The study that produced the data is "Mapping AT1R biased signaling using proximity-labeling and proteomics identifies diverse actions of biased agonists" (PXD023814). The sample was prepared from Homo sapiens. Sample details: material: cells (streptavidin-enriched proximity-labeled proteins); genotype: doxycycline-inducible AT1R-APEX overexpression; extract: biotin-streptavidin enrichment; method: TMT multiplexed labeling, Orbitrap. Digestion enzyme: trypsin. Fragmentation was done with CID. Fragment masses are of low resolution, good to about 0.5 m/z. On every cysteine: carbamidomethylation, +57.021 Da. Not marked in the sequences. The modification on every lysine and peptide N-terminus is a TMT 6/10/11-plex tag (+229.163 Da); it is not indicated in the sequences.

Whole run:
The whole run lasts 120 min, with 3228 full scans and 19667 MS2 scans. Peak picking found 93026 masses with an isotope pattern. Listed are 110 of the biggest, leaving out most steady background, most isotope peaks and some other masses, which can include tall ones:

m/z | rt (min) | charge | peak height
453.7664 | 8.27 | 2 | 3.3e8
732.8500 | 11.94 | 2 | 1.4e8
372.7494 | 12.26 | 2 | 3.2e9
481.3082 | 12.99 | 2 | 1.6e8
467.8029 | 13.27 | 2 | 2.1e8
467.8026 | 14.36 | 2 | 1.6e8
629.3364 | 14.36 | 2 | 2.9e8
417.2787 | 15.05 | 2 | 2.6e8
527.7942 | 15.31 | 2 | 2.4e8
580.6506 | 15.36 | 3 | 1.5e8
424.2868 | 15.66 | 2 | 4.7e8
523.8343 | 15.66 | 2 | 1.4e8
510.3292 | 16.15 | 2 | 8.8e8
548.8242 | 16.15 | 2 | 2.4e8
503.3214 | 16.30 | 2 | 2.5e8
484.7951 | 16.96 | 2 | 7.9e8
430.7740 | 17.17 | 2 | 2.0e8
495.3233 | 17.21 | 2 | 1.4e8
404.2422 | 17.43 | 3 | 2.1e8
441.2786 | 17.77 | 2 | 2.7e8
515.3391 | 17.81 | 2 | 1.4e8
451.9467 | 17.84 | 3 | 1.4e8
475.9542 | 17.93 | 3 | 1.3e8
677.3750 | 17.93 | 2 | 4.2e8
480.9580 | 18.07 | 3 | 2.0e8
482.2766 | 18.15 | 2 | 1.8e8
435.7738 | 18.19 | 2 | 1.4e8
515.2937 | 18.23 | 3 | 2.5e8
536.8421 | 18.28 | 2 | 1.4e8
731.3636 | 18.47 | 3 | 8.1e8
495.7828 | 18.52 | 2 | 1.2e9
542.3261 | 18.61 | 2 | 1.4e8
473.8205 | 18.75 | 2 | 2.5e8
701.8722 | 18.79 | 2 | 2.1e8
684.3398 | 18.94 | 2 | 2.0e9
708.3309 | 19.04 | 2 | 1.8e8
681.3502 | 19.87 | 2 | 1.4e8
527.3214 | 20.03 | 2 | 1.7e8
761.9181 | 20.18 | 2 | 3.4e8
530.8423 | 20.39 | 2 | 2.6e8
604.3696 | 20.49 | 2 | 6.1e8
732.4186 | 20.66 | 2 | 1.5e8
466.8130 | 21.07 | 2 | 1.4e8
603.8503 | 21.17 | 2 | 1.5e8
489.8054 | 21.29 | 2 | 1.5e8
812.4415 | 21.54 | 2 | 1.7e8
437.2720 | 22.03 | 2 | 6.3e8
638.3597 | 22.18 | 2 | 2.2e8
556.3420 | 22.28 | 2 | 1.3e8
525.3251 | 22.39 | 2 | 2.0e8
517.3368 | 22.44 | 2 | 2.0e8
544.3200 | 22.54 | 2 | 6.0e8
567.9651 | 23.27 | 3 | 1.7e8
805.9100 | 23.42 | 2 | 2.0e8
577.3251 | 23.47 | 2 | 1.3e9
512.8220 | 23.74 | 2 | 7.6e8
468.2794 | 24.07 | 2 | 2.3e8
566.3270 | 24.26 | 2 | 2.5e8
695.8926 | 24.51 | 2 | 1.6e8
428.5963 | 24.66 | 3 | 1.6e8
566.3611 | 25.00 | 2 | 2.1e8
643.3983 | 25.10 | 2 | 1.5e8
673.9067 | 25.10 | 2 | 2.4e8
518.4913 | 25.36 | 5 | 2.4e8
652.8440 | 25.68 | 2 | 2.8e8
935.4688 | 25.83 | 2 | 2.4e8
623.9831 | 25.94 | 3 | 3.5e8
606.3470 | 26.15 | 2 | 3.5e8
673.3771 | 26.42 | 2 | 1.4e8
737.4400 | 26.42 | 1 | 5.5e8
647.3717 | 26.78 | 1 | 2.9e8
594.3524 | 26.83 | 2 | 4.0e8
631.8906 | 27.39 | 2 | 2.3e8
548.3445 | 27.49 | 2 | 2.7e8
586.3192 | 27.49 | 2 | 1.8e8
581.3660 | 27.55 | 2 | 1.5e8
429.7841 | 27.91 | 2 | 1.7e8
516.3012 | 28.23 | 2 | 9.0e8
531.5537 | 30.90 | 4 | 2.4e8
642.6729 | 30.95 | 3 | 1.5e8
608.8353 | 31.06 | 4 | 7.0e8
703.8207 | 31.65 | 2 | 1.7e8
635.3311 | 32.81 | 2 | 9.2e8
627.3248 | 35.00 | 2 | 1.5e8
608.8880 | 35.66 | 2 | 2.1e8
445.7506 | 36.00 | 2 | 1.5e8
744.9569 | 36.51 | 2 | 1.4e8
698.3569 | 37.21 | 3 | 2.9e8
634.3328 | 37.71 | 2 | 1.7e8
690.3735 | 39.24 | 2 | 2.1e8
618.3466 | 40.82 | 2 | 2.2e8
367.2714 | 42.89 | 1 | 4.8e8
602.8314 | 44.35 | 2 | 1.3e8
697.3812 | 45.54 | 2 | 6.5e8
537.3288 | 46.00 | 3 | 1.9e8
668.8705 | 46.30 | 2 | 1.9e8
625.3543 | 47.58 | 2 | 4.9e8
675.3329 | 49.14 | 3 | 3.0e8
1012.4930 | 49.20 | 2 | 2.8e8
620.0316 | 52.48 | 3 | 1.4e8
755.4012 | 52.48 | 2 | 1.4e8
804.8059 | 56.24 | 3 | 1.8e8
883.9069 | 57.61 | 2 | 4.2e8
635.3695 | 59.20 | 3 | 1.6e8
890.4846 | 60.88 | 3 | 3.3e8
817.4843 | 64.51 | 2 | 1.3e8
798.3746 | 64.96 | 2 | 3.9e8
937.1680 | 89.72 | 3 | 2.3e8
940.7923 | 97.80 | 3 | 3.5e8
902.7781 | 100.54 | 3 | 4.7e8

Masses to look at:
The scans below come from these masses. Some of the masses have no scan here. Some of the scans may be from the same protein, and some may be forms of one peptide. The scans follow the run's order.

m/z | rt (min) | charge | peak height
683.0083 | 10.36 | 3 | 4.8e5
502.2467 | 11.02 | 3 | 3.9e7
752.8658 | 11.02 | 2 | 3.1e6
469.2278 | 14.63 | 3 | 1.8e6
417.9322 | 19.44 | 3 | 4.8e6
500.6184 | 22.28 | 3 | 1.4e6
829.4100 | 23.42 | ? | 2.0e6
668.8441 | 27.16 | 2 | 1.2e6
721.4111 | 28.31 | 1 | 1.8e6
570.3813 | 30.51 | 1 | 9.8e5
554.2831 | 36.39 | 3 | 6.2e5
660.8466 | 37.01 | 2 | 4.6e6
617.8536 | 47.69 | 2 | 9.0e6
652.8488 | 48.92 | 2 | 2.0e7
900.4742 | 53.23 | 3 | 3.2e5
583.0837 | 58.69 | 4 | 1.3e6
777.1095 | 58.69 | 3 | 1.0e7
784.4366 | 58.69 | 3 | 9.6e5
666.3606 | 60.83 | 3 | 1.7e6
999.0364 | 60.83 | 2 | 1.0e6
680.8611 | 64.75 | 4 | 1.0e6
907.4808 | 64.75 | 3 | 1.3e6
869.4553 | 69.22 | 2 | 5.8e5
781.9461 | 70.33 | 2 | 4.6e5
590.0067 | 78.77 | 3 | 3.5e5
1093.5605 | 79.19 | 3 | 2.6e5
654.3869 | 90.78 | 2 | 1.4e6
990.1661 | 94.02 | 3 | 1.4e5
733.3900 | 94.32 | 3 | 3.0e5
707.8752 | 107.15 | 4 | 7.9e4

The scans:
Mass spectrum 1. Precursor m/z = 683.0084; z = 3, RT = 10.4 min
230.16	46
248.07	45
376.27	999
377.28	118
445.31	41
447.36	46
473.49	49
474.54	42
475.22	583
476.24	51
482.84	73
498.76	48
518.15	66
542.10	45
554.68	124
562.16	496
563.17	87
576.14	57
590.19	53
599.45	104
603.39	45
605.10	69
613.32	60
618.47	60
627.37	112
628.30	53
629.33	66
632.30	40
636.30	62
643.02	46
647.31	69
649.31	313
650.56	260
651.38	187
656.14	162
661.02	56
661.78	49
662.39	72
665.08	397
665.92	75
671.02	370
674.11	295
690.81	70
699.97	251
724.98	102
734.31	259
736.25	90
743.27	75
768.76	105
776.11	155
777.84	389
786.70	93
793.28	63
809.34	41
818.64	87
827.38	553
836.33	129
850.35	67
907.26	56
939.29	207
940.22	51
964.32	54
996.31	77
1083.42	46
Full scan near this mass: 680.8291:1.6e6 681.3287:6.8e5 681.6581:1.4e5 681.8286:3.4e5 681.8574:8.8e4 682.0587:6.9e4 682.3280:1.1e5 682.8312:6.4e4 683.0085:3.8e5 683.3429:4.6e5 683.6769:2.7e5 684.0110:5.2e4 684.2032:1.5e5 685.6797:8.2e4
Ion assignments: 376.27 = y1, 377.28 = y1 M+1, 475.22 = y2, 476.24 = y2 M+1, 498.76 = b10++, 518.15 = b4, 542.10 = b11++, 554.68 = y11++, 562.16 = y3, 563.17 = y3 M+1, 599.45 = b13++, 605.10 = b5, 627.37 = y12-H2O++ or b14++, 632.30 = y4-NH3, 636.30 = y12++, 649.31 = y4, 662.39 = b6, 665.08 = y13++, 699.97 = b16++, 734.31 = b17-H2O++, 736.25 = y5, 743.27 = b17++, 776.11 = b8, 777.84 = b18-H2O++, 786.70 = b18++, 793.28 = y6, 827.38 = b19-H2O++, 836.33 = b19++, 850.35 = y7, 907.26 = y8, 939.29 = b9, 940.22 = b9 M+1, 964.32 = y9, 996.31 = b10, 1083.42 = b11
Candidate: GGSSSGGGYGSGGGGSSSVK, 99%

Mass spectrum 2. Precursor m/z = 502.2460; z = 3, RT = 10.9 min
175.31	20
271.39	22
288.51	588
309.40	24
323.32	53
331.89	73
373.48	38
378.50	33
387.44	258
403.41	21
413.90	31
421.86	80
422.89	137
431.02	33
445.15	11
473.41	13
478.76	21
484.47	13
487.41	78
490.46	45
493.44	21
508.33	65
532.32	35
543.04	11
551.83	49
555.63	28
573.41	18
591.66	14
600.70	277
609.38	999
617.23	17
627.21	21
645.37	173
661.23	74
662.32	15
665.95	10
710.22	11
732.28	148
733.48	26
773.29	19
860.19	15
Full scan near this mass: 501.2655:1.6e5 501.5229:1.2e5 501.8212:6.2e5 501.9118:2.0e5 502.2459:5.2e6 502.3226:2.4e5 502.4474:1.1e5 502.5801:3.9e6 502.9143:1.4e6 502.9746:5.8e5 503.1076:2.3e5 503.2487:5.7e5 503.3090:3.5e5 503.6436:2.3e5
Ion assignments: 175.31 = y1, 288.51 = y2, 387.44 = b4++, 403.41 = y3, 413.90 = b5-H2O++, 421.86 = y7-H2O++, 422.89 = b5++, 431.02 = y7++, 487.41 = b6++, 508.33 = b2, 532.32 = y4, 551.83 = b7++, 600.70 = b8-H2O++ or b8-NH3++, 609.38 = b8++, 645.37 = b3, 661.23 = y5, 662.32 = y5 M+1, 732.28 = y6
Candidate: YDHQAEEDLR, 99%

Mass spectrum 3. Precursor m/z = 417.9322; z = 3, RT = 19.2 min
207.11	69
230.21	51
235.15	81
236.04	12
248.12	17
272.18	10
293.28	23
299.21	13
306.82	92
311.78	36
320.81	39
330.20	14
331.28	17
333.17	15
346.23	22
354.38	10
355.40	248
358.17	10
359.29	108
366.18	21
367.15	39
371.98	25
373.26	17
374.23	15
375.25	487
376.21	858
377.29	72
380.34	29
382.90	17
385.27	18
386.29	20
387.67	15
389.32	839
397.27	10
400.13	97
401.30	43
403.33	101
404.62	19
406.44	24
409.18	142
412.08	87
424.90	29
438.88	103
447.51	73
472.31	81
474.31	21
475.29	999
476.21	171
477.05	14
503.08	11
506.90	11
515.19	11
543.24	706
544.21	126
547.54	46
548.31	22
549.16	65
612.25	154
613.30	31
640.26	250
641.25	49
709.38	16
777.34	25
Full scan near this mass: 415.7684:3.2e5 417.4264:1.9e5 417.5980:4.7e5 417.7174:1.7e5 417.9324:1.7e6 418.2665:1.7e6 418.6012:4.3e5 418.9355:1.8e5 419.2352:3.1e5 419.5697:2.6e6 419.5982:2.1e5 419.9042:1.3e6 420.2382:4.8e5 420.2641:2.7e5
Ion assignments: 306.82 = y3++, 320.81 = b4++, 355.40 = y4++, 359.29 = b1 or y1-NH3, 376.21 = y1, 377.29 = y1 M+1, 389.32 = b5++, 412.08 = parent-H2O+++, 438.88 = b6++, 447.51 = y6++, 472.31 = b2, 475.29 = y2, 476.21 = y2 M+1, 543.24 = b3, 544.21 = b3 M+1, 612.25 = y3, 613.30 = y3 M+1, 640.26 = b4, 641.25 = b4 M+1, 777.34 = b5
Candidate: ELAPHVK, 99%

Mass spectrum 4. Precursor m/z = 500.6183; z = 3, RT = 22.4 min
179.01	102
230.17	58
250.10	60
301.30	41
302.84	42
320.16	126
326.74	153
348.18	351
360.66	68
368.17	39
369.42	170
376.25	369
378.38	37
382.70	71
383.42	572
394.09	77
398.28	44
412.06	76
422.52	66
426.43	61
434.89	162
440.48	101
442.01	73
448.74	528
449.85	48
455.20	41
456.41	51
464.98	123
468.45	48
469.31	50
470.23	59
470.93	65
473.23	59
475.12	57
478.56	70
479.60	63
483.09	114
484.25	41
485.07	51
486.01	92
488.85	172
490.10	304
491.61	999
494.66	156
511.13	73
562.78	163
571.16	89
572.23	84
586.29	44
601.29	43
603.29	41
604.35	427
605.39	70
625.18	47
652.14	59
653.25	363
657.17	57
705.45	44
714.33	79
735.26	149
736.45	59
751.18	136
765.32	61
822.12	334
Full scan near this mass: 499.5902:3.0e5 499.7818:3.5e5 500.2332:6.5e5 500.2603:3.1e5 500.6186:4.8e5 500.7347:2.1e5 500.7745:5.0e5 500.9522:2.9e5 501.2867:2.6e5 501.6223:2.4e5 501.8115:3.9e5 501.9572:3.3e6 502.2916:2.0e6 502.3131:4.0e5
Ion assignments: 326.74 = b4++, 368.17 = y4++, 376.25 = y1, 383.42 = b5++, 448.74 = b6++, 494.66 = parent-H2O+++, 562.78 = b8++, 604.35 = y3, 605.39 = y3 M+1, 735.26 = y4, 736.45 = y4 M+1, 765.32 = b5
Candidate: HNGNIMLDK, 95%

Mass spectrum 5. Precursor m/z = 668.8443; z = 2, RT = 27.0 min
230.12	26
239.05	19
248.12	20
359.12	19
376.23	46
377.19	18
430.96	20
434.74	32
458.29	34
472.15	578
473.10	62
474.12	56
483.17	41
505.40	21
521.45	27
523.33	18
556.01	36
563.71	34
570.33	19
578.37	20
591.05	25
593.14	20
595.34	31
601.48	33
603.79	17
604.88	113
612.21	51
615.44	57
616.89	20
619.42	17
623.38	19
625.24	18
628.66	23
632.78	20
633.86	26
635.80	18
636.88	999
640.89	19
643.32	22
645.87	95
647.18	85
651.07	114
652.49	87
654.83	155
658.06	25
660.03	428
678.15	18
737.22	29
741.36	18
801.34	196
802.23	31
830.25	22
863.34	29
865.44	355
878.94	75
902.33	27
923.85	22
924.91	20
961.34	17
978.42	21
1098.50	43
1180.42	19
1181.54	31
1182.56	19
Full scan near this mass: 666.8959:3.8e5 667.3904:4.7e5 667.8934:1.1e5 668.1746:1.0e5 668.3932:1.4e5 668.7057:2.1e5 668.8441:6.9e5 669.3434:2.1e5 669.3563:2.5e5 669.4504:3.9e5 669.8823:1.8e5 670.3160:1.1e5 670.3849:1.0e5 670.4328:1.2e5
Ion assignments: 472.15 = y4, 473.10 = y4 M+1, 660.03 = parent-H2O++, 830.25 = y7-NH3, 865.44 = b5
Candidate: M(+15.99)LM(+15.99)LDPAER, 65%

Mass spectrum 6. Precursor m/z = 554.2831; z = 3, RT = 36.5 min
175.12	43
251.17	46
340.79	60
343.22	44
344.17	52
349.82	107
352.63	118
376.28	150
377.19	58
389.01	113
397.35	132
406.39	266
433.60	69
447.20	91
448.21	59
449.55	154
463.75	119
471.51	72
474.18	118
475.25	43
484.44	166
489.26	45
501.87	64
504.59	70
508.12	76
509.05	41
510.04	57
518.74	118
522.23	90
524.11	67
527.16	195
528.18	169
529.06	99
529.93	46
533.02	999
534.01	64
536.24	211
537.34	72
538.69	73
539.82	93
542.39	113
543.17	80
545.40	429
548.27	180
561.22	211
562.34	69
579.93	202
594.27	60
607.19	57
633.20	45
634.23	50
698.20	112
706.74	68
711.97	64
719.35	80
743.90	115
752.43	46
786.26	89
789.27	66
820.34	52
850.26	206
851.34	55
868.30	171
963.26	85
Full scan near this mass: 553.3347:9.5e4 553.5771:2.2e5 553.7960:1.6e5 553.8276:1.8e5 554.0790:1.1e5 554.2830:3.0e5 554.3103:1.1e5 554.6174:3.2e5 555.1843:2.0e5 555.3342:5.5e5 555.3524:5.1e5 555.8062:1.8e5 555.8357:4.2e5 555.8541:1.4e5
Ion assignments: 175.12 = y1, 349.82 = y6++, 397.35 = y7-H2O++, 406.39 = y7++, 463.75 = y8++, 474.18 = y4, 475.25 = y4 M+1, 508.12 = b2, 518.74 = y9-H2O++, 548.27 = parent-H2O+++, 561.22 = y5, 562.34 = y5 M+1, 594.27 = b8++, 607.19 = b3, 698.20 = y6, 743.90 = b11++, 850.26 = b5, 851.34 = b5 M+1, 963.26 = b6
Candidate: M(+15.99)MVQDLHSALDR, 75%; or MM(+15.99)VQDLHSALDR, 20%

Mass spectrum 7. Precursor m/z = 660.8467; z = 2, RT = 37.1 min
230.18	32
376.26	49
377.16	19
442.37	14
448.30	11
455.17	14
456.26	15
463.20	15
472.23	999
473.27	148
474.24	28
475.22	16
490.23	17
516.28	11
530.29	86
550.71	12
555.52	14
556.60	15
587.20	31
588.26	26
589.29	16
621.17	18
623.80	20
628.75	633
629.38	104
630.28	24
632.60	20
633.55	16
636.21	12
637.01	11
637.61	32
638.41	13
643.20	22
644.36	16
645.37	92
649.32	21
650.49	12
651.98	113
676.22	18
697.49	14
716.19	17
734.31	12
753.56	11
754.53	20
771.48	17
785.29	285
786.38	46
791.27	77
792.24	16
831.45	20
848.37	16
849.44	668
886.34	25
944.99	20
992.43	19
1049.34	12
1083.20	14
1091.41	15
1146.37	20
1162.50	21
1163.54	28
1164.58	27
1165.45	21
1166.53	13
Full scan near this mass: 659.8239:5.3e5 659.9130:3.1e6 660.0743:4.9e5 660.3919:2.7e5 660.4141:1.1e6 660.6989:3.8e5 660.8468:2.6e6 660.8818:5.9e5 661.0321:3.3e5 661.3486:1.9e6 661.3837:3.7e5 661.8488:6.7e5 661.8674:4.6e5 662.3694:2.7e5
Ion assignments: 472.23 = y4, 473.27 = y4 M+1, 587.20 = y5, 651.98 = parent-H2O++, 849.44 = b5, 1146.37 = b8
Candidate: M(+15.99)LMLDPAER, 95%

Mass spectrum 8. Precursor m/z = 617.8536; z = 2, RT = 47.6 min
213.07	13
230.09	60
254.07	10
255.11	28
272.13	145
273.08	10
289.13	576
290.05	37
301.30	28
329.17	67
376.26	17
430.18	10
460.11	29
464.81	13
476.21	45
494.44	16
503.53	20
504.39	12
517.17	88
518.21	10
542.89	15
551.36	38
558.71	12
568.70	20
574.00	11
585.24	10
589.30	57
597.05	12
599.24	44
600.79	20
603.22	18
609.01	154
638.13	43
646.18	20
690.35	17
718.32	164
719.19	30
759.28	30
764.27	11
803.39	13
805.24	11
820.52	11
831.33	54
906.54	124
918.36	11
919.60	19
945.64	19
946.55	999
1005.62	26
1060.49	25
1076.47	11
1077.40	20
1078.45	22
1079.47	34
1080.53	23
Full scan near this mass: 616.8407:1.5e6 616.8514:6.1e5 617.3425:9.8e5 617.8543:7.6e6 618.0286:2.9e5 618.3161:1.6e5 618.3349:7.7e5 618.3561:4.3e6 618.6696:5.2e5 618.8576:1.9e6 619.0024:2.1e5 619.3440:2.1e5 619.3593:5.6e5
Ion assignments: 272.13 = y2-NH3, 289.13 = y2, 301.30 = a1, 329.17 = b1, 476.21 = b2, 517.17 = y4, 518.21 = y4 M+1, 589.30 = b3, 609.01 = parent-H2O++, 718.32 = b4, 719.19 = b4 M+1, 759.28 = y6, 831.33 = b5, 906.54 = y7, 946.55 = b6, 1060.49 = b7
Candidate: VFLEIDNR, 99%

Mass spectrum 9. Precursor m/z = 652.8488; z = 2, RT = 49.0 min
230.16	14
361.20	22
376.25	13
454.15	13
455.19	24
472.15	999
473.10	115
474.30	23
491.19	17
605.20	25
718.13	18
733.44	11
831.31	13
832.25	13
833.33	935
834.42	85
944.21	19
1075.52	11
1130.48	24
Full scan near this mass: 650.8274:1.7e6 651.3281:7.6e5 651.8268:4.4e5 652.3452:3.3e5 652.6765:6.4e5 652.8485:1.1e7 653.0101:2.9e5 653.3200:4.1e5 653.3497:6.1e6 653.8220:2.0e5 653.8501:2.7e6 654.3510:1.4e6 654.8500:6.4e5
Relative to scan 7, the neutral mass is about 16.00 Da lighter. Shared peaks include scan 7's y4. Shifted by that mass: scan 7's b5 to 833.33, b8 to 1130.48.
Ion assignments: 361.20 = b1, 454.15 = y4-H2O, 455.19 = y4-NH3, 472.15 = y4, 473.10 = y4 M+1, 605.20 = b3, 833.33 = b5, 834.42 = b5 M+1, 1130.48 = b8
Candidate: MLMLDPAER, 99%

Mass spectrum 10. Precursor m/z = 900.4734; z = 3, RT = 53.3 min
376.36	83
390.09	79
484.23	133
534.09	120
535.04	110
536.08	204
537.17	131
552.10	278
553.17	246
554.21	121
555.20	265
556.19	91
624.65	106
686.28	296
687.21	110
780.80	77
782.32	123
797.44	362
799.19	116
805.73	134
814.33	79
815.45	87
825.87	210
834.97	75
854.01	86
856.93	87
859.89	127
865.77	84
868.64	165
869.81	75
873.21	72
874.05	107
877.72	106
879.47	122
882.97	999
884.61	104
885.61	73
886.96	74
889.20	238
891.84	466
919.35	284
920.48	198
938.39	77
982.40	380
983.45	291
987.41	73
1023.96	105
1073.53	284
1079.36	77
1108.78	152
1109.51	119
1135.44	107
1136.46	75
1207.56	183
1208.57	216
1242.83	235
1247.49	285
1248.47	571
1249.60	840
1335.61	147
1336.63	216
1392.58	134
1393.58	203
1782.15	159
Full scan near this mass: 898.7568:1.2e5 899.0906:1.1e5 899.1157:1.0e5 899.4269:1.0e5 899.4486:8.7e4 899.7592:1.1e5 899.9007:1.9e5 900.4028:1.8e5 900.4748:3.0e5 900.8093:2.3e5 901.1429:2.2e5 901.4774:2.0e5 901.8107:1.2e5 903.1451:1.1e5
Ion assignments: 484.23 = y5, 555.20 = y6, 556.19 = y6 M+1, 686.28 = b5, 687.21 = b5 M+1, 919.35 = y10, 920.48 = y10 M+1, 982.40 = b9, 983.45 = b9 M+1, 1023.96 = b19++, 1073.53 = b20++, 1108.78 = b21++, 1207.56 = b11
Candidate: GSIAQPAGAPQPQSTCPPAVAGPLPT, 90%

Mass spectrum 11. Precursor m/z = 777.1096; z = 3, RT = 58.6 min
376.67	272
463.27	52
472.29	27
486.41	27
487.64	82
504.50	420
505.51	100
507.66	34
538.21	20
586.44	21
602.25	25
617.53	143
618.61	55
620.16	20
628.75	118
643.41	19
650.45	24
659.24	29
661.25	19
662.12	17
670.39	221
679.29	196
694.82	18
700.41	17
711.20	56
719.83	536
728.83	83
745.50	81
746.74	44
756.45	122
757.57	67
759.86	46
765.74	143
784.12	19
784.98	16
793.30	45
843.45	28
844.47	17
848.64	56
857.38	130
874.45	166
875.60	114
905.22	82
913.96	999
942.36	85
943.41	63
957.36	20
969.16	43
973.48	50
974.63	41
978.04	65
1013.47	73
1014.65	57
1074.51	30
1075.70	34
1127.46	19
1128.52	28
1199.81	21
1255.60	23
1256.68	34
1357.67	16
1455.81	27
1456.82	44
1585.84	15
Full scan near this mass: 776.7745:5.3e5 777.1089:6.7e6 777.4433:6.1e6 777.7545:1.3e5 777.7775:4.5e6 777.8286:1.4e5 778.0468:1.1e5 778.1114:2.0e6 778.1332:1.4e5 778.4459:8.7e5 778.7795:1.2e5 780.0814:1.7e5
Ion assignments: 472.29 = b2, 486.41 = y2-H2O, 487.64 = y6++, 504.50 = y2, 505.51 = y2 M+1, 586.44 = b3, 617.53 = y3, 618.61 = y3 M+1, 628.75 = b10++, 643.41 = b4, 679.29 = b11++, 719.83 = b12-H2O++, 728.83 = b12++, 745.50 = y4, 756.45 = b5, 757.57 = b5 M+1, 843.45 = b6, 844.47 = b6 M+1, 857.38 = b14++ or y5-NH3, 874.45 = y5, 875.60 = y5 M+1, 913.96 = b15++, 942.36 = b7, 943.41 = b7 M+1, 973.48 = y6, 1013.47 = b8, 1014.65 = b8 M+1, 1074.51 = y7, 1255.60 = b10, 1455.81 = b12
Candidate: EINGISVANQTVEQLQK, 99%

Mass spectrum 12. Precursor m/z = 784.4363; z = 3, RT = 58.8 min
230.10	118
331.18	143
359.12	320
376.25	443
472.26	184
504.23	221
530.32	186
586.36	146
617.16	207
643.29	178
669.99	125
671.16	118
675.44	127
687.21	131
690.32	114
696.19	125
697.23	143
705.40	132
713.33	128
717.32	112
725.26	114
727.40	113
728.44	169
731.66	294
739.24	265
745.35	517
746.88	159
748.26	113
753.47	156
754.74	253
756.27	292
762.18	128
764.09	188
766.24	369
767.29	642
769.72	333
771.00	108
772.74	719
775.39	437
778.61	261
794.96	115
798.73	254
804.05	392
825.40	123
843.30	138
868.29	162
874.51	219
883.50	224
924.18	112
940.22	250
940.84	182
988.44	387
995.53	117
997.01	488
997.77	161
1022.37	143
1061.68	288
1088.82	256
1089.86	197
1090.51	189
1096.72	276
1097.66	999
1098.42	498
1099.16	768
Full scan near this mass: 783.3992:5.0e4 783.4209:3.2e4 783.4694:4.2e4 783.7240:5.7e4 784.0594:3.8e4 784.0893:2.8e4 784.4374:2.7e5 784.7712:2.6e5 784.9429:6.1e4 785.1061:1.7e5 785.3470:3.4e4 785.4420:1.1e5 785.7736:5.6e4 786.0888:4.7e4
Relative to scan 11, this peptide measures about 21.98 Da heavier. Recurring here: scan 11's b2, b3, b4, b5, b6, y2 and y4. Shifted by that mass: scan 11's y6 to 995.53.
Ion assignments: 331.18 = a1, 359.12 = b1, 376.25 = y1, 472.26 = b2, 504.23 = y2, 586.36 = b3, 643.29 = b4, 669.99 = y9++ or b11-H2O++, 705.40 = y10++, 727.40 = y4-H2O, 745.35 = y4, 754.74 = y11++, 756.27 = b5, 778.61 = parent-H2O+++, 794.96 = b13-H2O++, 804.05 = b13++, 825.40 = b6-H2O, 843.30 = b6, 883.50 = y14++, 988.44 = b16++, 995.53 = y6, 997.01 = y16++
Candidate: EINGISVANQTVEQLQK with a sodium ion in place of a proton (+21.982 Da); the site is not settled, 90%

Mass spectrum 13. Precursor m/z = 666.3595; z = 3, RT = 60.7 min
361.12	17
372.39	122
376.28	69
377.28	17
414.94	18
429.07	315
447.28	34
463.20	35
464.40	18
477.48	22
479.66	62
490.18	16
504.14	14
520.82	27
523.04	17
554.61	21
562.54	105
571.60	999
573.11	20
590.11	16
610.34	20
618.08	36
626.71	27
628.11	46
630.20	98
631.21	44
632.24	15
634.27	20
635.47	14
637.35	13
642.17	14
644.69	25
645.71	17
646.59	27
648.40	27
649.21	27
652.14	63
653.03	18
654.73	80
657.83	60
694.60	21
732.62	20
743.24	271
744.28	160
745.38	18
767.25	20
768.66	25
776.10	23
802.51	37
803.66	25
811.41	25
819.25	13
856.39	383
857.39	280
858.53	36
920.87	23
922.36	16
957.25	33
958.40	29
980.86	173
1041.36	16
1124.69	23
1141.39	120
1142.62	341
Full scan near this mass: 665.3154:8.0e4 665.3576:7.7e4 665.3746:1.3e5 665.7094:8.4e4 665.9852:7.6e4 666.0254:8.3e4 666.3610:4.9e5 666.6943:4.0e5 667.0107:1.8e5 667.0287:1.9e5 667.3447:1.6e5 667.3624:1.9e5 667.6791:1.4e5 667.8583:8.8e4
Ion assignments: 372.39 = b6++, 429.07 = b7++, 520.82 = b9++, 562.54 = y9-NH3++ or y9-H2O++, 571.60 = y9++, 573.11 = b4, 618.08 = y4, 630.20 = b5, 631.21 = b5 M+1, 743.24 = b6, 744.28 = b6 M+1, 856.39 = b7, 957.25 = y7, 1141.39 = y9
Candidate: NGTAGLIPSPELQEWR, 99%

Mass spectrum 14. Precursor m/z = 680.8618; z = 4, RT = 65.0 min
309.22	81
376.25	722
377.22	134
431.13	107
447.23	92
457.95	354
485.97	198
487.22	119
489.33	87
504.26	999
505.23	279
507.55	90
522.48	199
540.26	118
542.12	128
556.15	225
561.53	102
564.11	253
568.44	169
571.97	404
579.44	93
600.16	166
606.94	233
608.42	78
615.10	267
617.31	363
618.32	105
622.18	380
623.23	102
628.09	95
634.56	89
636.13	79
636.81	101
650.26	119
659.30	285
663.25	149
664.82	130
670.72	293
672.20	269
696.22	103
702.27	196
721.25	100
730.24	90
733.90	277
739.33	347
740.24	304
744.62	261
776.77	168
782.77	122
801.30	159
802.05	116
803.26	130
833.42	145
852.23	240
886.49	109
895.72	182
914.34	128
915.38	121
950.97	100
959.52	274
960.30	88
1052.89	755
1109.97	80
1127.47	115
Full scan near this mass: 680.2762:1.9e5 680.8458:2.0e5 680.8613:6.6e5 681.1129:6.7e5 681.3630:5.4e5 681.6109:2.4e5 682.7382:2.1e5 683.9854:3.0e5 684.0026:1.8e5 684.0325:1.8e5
Ion assignments: 376.25 = y1, 377.22 = y1 M+1, 485.97 = b6++, 487.22 = y2-NH3, 504.26 = y2, 505.23 = y2 M+1, 606.94 = b8++, 608.42 = y9-H2O++, 617.31 = y3 or y9++, 670.72 = b9++, 801.30 = b11++, 803.26 = y5, 852.23 = b12++, 895.72 = b13++, 959.52 = b14++, 1052.89 = b16++
Candidate: EIHDFVLEQFNTSQGELQK, 99%

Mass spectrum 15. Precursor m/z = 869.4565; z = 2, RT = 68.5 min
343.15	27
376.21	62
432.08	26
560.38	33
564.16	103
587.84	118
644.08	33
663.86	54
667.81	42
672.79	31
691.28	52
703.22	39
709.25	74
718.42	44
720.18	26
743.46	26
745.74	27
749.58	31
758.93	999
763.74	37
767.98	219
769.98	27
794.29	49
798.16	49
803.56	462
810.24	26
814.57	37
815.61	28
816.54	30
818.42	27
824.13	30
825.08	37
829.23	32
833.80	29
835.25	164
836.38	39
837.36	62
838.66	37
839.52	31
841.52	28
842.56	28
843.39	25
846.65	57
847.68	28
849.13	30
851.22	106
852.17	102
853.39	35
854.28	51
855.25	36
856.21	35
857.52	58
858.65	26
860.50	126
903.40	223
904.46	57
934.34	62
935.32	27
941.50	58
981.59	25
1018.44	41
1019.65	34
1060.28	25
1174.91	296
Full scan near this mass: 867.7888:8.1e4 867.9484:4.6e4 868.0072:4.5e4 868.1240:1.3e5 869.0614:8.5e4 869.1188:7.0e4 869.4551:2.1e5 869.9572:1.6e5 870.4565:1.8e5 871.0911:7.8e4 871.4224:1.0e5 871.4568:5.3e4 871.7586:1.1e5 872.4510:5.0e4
Ion assignments: 564.16 = y5, 691.28 = b4, 703.22 = y7-NH3, 720.18 = y7, 835.25 = y8, 836.38 = y8 M+1, 860.50 = parent-H2O++, 903.40 = b6, 904.46 = b6 M+1, 934.34 = y9, 935.32 = y9 M+1, 1018.44 = b7
Candidate: VSQFLVDGVCTVAN, 90%

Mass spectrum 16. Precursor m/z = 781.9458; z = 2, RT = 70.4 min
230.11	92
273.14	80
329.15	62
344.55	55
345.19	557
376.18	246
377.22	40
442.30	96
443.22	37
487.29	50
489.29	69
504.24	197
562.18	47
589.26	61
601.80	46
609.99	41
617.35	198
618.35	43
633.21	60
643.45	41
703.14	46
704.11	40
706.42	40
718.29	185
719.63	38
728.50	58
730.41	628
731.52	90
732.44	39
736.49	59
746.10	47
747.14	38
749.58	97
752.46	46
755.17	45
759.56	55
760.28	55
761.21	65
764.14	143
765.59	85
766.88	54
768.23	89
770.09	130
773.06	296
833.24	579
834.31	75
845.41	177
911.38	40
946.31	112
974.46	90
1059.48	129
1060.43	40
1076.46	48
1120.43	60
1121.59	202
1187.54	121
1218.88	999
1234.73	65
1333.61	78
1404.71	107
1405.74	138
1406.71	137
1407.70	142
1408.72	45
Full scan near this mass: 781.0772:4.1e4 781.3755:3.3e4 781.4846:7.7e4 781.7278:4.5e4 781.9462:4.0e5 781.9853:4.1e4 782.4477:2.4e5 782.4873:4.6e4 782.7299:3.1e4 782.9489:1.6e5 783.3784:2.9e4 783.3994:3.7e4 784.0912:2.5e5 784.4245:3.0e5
Ion assignments: 345.19 = b1, 376.18 = y1, 377.22 = y1 M+1, 442.30 = b2, 443.22 = b2 M+1, 487.29 = y2-NH3, 504.24 = y2, 589.26 = b3, 609.99 = y8++, 617.35 = y3, 618.35 = y3 M+1, 718.29 = b4, 730.41 = y4, 731.52 = y4 M+1, 773.06 = parent-H2O++, 833.24 = b5, 834.31 = b5 M+1, 845.41 = y5, 946.31 = b6, 974.46 = y6, 1059.48 = b7, 1060.43 = b7 M+1, 1121.59 = y7, 1187.54 = b8
Candidate: DPFEDLLQK, 99%

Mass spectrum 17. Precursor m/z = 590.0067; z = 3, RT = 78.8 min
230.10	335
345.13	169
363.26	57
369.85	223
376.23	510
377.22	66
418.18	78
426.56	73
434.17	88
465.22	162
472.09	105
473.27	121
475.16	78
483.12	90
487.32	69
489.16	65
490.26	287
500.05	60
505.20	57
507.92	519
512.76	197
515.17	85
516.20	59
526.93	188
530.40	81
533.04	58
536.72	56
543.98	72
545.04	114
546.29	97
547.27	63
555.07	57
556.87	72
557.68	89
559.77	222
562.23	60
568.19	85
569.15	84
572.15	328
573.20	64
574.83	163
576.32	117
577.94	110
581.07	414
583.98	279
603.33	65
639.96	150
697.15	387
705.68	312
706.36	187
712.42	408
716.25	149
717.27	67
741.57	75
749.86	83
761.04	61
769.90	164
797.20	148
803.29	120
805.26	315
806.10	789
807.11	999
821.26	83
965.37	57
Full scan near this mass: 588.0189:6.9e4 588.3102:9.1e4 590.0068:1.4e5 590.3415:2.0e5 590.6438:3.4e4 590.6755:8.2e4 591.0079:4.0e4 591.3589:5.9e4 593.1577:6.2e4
Ion assignments: 345.13 = b1, 376.23 = y1, 377.22 = y1 M+1, 434.17 = y5++, 473.27 = y2-NH3, 487.32 = a3, 490.26 = y2, 515.17 = b3, 526.93 = b7++, 603.33 = y3, 639.96 = b9++, 697.15 = b10++, 712.42 = y10++, 716.25 = y4, 717.27 = y4 M+1, 741.57 = b5
Candidate: DGIILCELINK + a sodium ion in place of a proton (+21.982 Da) (site open), 90%

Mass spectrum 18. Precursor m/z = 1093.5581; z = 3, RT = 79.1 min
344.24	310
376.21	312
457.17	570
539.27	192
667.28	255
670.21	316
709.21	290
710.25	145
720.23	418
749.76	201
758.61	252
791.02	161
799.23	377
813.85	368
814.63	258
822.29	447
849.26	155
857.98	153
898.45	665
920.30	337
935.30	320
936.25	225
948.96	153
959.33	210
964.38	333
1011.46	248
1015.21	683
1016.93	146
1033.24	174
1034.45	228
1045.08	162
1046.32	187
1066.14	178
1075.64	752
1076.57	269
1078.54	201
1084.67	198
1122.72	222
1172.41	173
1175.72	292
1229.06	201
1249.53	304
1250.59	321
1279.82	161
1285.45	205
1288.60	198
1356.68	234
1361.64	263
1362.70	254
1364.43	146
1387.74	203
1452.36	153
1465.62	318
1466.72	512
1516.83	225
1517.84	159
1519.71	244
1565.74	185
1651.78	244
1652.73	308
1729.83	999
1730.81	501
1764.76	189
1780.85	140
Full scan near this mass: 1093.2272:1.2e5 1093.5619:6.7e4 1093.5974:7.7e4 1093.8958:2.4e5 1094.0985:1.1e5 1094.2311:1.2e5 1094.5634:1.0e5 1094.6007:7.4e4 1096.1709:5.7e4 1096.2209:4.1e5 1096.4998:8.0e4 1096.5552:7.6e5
Ion assignments: 376.21 = y3, 709.21 = y6, 710.25 = y6 M+1, 720.23 = b4, 749.76 = b11++ or y20+++, 813.85 = b12++, 822.29 = y7, 920.30 = b6, 935.30 = y8, 936.25 = y8 M+1, 948.96 = b15-NH3++ or b15-H2O++, 959.33 = y17++, 1015.21 = b16++, 1034.45 = y9, 1172.41 = b19++, 1229.06 = b20++, 1250.59 = y11, 1285.45 = b21++, 1361.64 = b10, 1362.70 = b10 M+1, 1452.36 = b24++, 1466.72 = y13, 1565.74 = y14, 1652.73 = y15, 1780.85 = y16
Candidate: VLYDAEISQIHQSVTDTN(+0.98)VILSMDNSR, 55%; or VLYDAEISQIHQ(+0.98)SVTDTNVILSMDNSR, 30%; or VLYDAEISQIHQSVTDTNVILSMDNSR selected as M+1, 5%

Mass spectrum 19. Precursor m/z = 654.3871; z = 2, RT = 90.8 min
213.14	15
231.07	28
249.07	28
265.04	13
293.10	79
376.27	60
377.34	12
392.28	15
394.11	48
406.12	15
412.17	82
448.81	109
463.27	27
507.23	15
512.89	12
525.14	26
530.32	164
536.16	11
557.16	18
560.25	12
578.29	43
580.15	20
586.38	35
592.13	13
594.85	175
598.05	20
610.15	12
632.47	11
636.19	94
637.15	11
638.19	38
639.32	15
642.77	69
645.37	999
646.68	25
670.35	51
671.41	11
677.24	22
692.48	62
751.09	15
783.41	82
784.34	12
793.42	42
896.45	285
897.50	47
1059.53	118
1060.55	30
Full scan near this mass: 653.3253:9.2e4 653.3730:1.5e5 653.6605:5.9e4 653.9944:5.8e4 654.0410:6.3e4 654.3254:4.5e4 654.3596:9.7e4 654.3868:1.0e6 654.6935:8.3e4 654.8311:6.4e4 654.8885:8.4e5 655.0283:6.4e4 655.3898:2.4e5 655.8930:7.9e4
Ion assignments: 231.07 = y2-H2O, 249.07 = y2, 394.11 = y3-H2O, 412.17 = y3, 525.14 = y4, 638.19 = y5, 639.32 = y5 M+1, 645.37 = parent-H2O++, 670.35 = b4, 671.41 = b4 M+1, 783.41 = b5, 784.34 = b5 M+1, 896.45 = b6, 897.50 = b6 M+1, 1059.53 = b7, 1060.55 = b7 M+1
Candidate: DLVILLYET, 99%

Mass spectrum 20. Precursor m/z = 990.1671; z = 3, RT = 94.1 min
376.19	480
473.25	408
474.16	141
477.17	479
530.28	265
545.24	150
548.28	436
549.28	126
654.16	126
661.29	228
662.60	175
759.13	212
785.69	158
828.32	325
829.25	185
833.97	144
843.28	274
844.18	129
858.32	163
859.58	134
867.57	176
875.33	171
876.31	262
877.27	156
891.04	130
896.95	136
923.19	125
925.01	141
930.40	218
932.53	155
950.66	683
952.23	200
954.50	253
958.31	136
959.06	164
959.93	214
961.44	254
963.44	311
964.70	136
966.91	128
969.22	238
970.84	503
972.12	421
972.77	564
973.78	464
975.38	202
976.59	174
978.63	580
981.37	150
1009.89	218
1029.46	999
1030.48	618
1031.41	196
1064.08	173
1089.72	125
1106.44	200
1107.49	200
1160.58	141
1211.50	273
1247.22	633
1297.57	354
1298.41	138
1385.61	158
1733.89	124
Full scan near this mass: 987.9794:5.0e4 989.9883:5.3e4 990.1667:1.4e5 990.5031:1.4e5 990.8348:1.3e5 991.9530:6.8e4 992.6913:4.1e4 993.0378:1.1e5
Ion assignments: 376.19 = y1, 477.17 = y2, 530.28 = y3-H2O, 548.28 = y3, 549.28 = y3 M+1, 661.29 = y4, 785.69 = b12++, 843.28 = b7, 844.18 = b7 M+1, 858.32 = b13-H2O++, 867.57 = b13++, 950.66 = y6, 961.44 = y14-H2O++, 970.84 = y14++, 1009.89 = b16++, 1029.46 = b8, 1030.48 = b8 M+1, 1106.44 = y8, 1211.50 = b19++ or y19-H2O++, 1297.57 = b21++, 1733.89 = b13
Candidate: AVEGSGLWPEEWYEGVCEIATK, 90%

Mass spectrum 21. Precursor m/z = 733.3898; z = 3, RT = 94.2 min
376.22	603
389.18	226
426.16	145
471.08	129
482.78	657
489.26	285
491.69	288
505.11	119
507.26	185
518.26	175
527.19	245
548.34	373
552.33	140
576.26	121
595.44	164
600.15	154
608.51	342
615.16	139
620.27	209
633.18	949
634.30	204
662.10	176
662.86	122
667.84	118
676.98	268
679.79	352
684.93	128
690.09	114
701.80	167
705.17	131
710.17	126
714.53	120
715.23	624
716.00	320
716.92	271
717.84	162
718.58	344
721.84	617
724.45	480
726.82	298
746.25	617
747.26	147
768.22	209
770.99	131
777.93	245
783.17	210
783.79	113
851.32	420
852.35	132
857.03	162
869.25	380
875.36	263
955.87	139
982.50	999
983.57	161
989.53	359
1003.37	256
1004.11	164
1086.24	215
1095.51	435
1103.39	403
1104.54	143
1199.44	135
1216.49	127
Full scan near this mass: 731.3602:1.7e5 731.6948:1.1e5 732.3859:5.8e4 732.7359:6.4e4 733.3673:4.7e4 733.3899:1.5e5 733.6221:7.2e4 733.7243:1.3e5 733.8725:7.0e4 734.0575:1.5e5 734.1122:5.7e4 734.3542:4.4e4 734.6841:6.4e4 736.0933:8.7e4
Ion assignments: 389.18 = y3, 518.26 = y4, 552.33 = y9++, 608.51 = y10++, 615.16 = y5-H2O, 633.18 = y5, 634.30 = y5 M+1, 726.82 = b10++, 746.25 = y6, 747.26 = y6 M+1, 768.22 = b4, 783.79 = b11++, 851.32 = b5-H2O, 852.35 = b5-H2O M+1, 869.25 = b5, 875.36 = y7, 955.87 = b14++, 982.50 = b6, 983.57 = b6 M+1, 1003.37 = b15-H2O++, 1095.51 = b7, 1103.39 = y9, 1104.54 = y9 M+1, 1199.44 = y10-NH3, 1216.49 = y10
Candidate: YFDLTIINNEIDETIR, 99%

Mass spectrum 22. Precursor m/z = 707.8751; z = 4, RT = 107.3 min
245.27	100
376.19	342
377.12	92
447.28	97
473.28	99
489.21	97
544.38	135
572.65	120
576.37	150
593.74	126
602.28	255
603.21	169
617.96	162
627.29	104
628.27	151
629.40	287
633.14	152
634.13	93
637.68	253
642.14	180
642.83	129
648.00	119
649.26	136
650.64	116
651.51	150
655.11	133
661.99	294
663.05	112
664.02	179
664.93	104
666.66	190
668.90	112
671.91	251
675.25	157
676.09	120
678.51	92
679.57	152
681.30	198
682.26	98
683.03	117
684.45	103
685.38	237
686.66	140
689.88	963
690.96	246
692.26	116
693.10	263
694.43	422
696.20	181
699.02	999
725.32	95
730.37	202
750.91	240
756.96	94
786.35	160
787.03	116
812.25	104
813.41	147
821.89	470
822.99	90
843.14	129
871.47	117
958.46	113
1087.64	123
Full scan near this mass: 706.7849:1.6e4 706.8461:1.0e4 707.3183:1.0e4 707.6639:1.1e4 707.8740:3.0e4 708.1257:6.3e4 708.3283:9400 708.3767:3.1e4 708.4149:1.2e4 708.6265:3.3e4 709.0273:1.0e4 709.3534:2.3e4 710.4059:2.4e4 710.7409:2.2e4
Ion assignments: 602.28 = b4, 694.43 = y13++, 730.37 = b5, 750.91 = y14++, 786.35 = y15++, 821.89 = y16++, 871.47 = y17++, 958.46 = b7, 1087.64 = b8
Candidate: GSLDQLDEVAALIAATVHDVDHPGR, 90%

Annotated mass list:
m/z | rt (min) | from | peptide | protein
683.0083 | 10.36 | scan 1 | GGSSSGGGYGSGGGGSSSVK | KRT2 (or a close relative), a contaminant
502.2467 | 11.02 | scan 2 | YDHQAEEDLR | CNN3
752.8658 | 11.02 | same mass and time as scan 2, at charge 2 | YDHQAEEDLR | CNN3
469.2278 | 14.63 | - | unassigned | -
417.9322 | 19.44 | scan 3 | ELAPHVK | SPART
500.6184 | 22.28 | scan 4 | HNGNIMLDK | PI4KA (or a close relative)
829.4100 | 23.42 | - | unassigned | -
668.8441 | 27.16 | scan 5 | M(+15.99)LM(+15.99)LDPAER (uncertain) | CASK, if the peptide is right
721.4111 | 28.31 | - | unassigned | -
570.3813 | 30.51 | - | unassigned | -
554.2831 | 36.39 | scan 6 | M(+15.99)MVQDLHSALDR (site uncertain) | PI4KA
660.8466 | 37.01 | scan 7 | M(+15.99)LMLDPAER | CASK
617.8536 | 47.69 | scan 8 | VFLEIDNR | NOTCH2
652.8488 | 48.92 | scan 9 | MLMLDPAER | CASK
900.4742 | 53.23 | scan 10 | GSIAQPAGAPQPQSTCPPAVAGPLPT | NOTCH2
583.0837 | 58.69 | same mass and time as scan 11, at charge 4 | EINGISVANQTVEQLQK | CASK
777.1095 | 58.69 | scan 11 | EINGISVANQTVEQLQK | CASK
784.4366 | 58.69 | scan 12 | EINGISVANQTVEQLQK and a sodium ion in place of a proton (+21.982 Da), position not fixed by the fragments | CASK
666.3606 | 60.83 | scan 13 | NGTAGLIPSPELQEWR | CASK
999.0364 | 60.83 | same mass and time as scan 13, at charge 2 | NGTAGLIPSPELQEWR | CASK
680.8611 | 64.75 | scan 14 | EIHDFVLEQFNTSQGELQK | PI4KA
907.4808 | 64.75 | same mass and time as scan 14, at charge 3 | EIHDFVLEQFNTSQGELQK | PI4KA
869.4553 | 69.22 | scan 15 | VSQFLVDGVCTVAN | SPART
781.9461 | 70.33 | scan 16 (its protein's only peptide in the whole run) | DPFEDLLQK | DENND1A (rests on one peptide)
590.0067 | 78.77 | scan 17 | DGIILCELINK and a sodium ion in place of a proton (+21.982 Da), position not fixed by the fragments | CNN3
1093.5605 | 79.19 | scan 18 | VLYDAEISQIHQSVTDTN(+0.98)VILSMDNSR (modification uncertain) | KRT2 (or a close relative), a contaminant
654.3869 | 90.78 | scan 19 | DLVILLYET | HSP90AA1 (or a close relative)
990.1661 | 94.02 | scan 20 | AVEGSGLWPEEWYEGVCEIATK | PI4KA
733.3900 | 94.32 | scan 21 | YFDLTIINNEIDETIR | CASK
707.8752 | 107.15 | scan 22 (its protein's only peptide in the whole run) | GSLDQLDEVAALIAATVHDVDHPGR | PDE8B (rests on one peptide)

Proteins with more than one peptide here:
- Scans 1 and 18: 2 peptides of Keratin, type II cytoskeletal 2 epidermal (KRT2, P35908), a common contaminant. These scans cover residues 315-341 and 604-623 of its 639 residues.
- Scans 2 and 17: 2 peptides of Calponin-3 (CNN3, Q15417). These scans cover residues 24-33 and 54-64 of its 329 residues.
- Scans 3 and 15: 2 peptides of Spartin (SPART, Q8N0X7). These scans cover residues 490-503 and 508-514 of its 666 residues.
- Scans 4, 6, 14 and 20: 4 peptides of Phosphatidylinositol 4-kinase alpha (PI4KA, P42356). These scans cover residues 398-416, 808-829, 1172-1183 and 1959-1967 of its 2102 residues. 1 of the peptides could also come from a close relative.
- Scans 7, 9, 11, 12, 13 and 21: 4 peptides of Peripheral plasma membrane protein CASK (CASK, O14936). These scans cover residues 256-264, 538-554, 666-681 and 889-904 of its 926 residues. Scan 5 may belong here too.
- Scans 8 and 10: 2 peptides of Neurogenic locus notch homolog protein 2 (NOTCH2, Q04721). These scans cover residues 1623-1630 and 2313-2338 of its 2471 residues.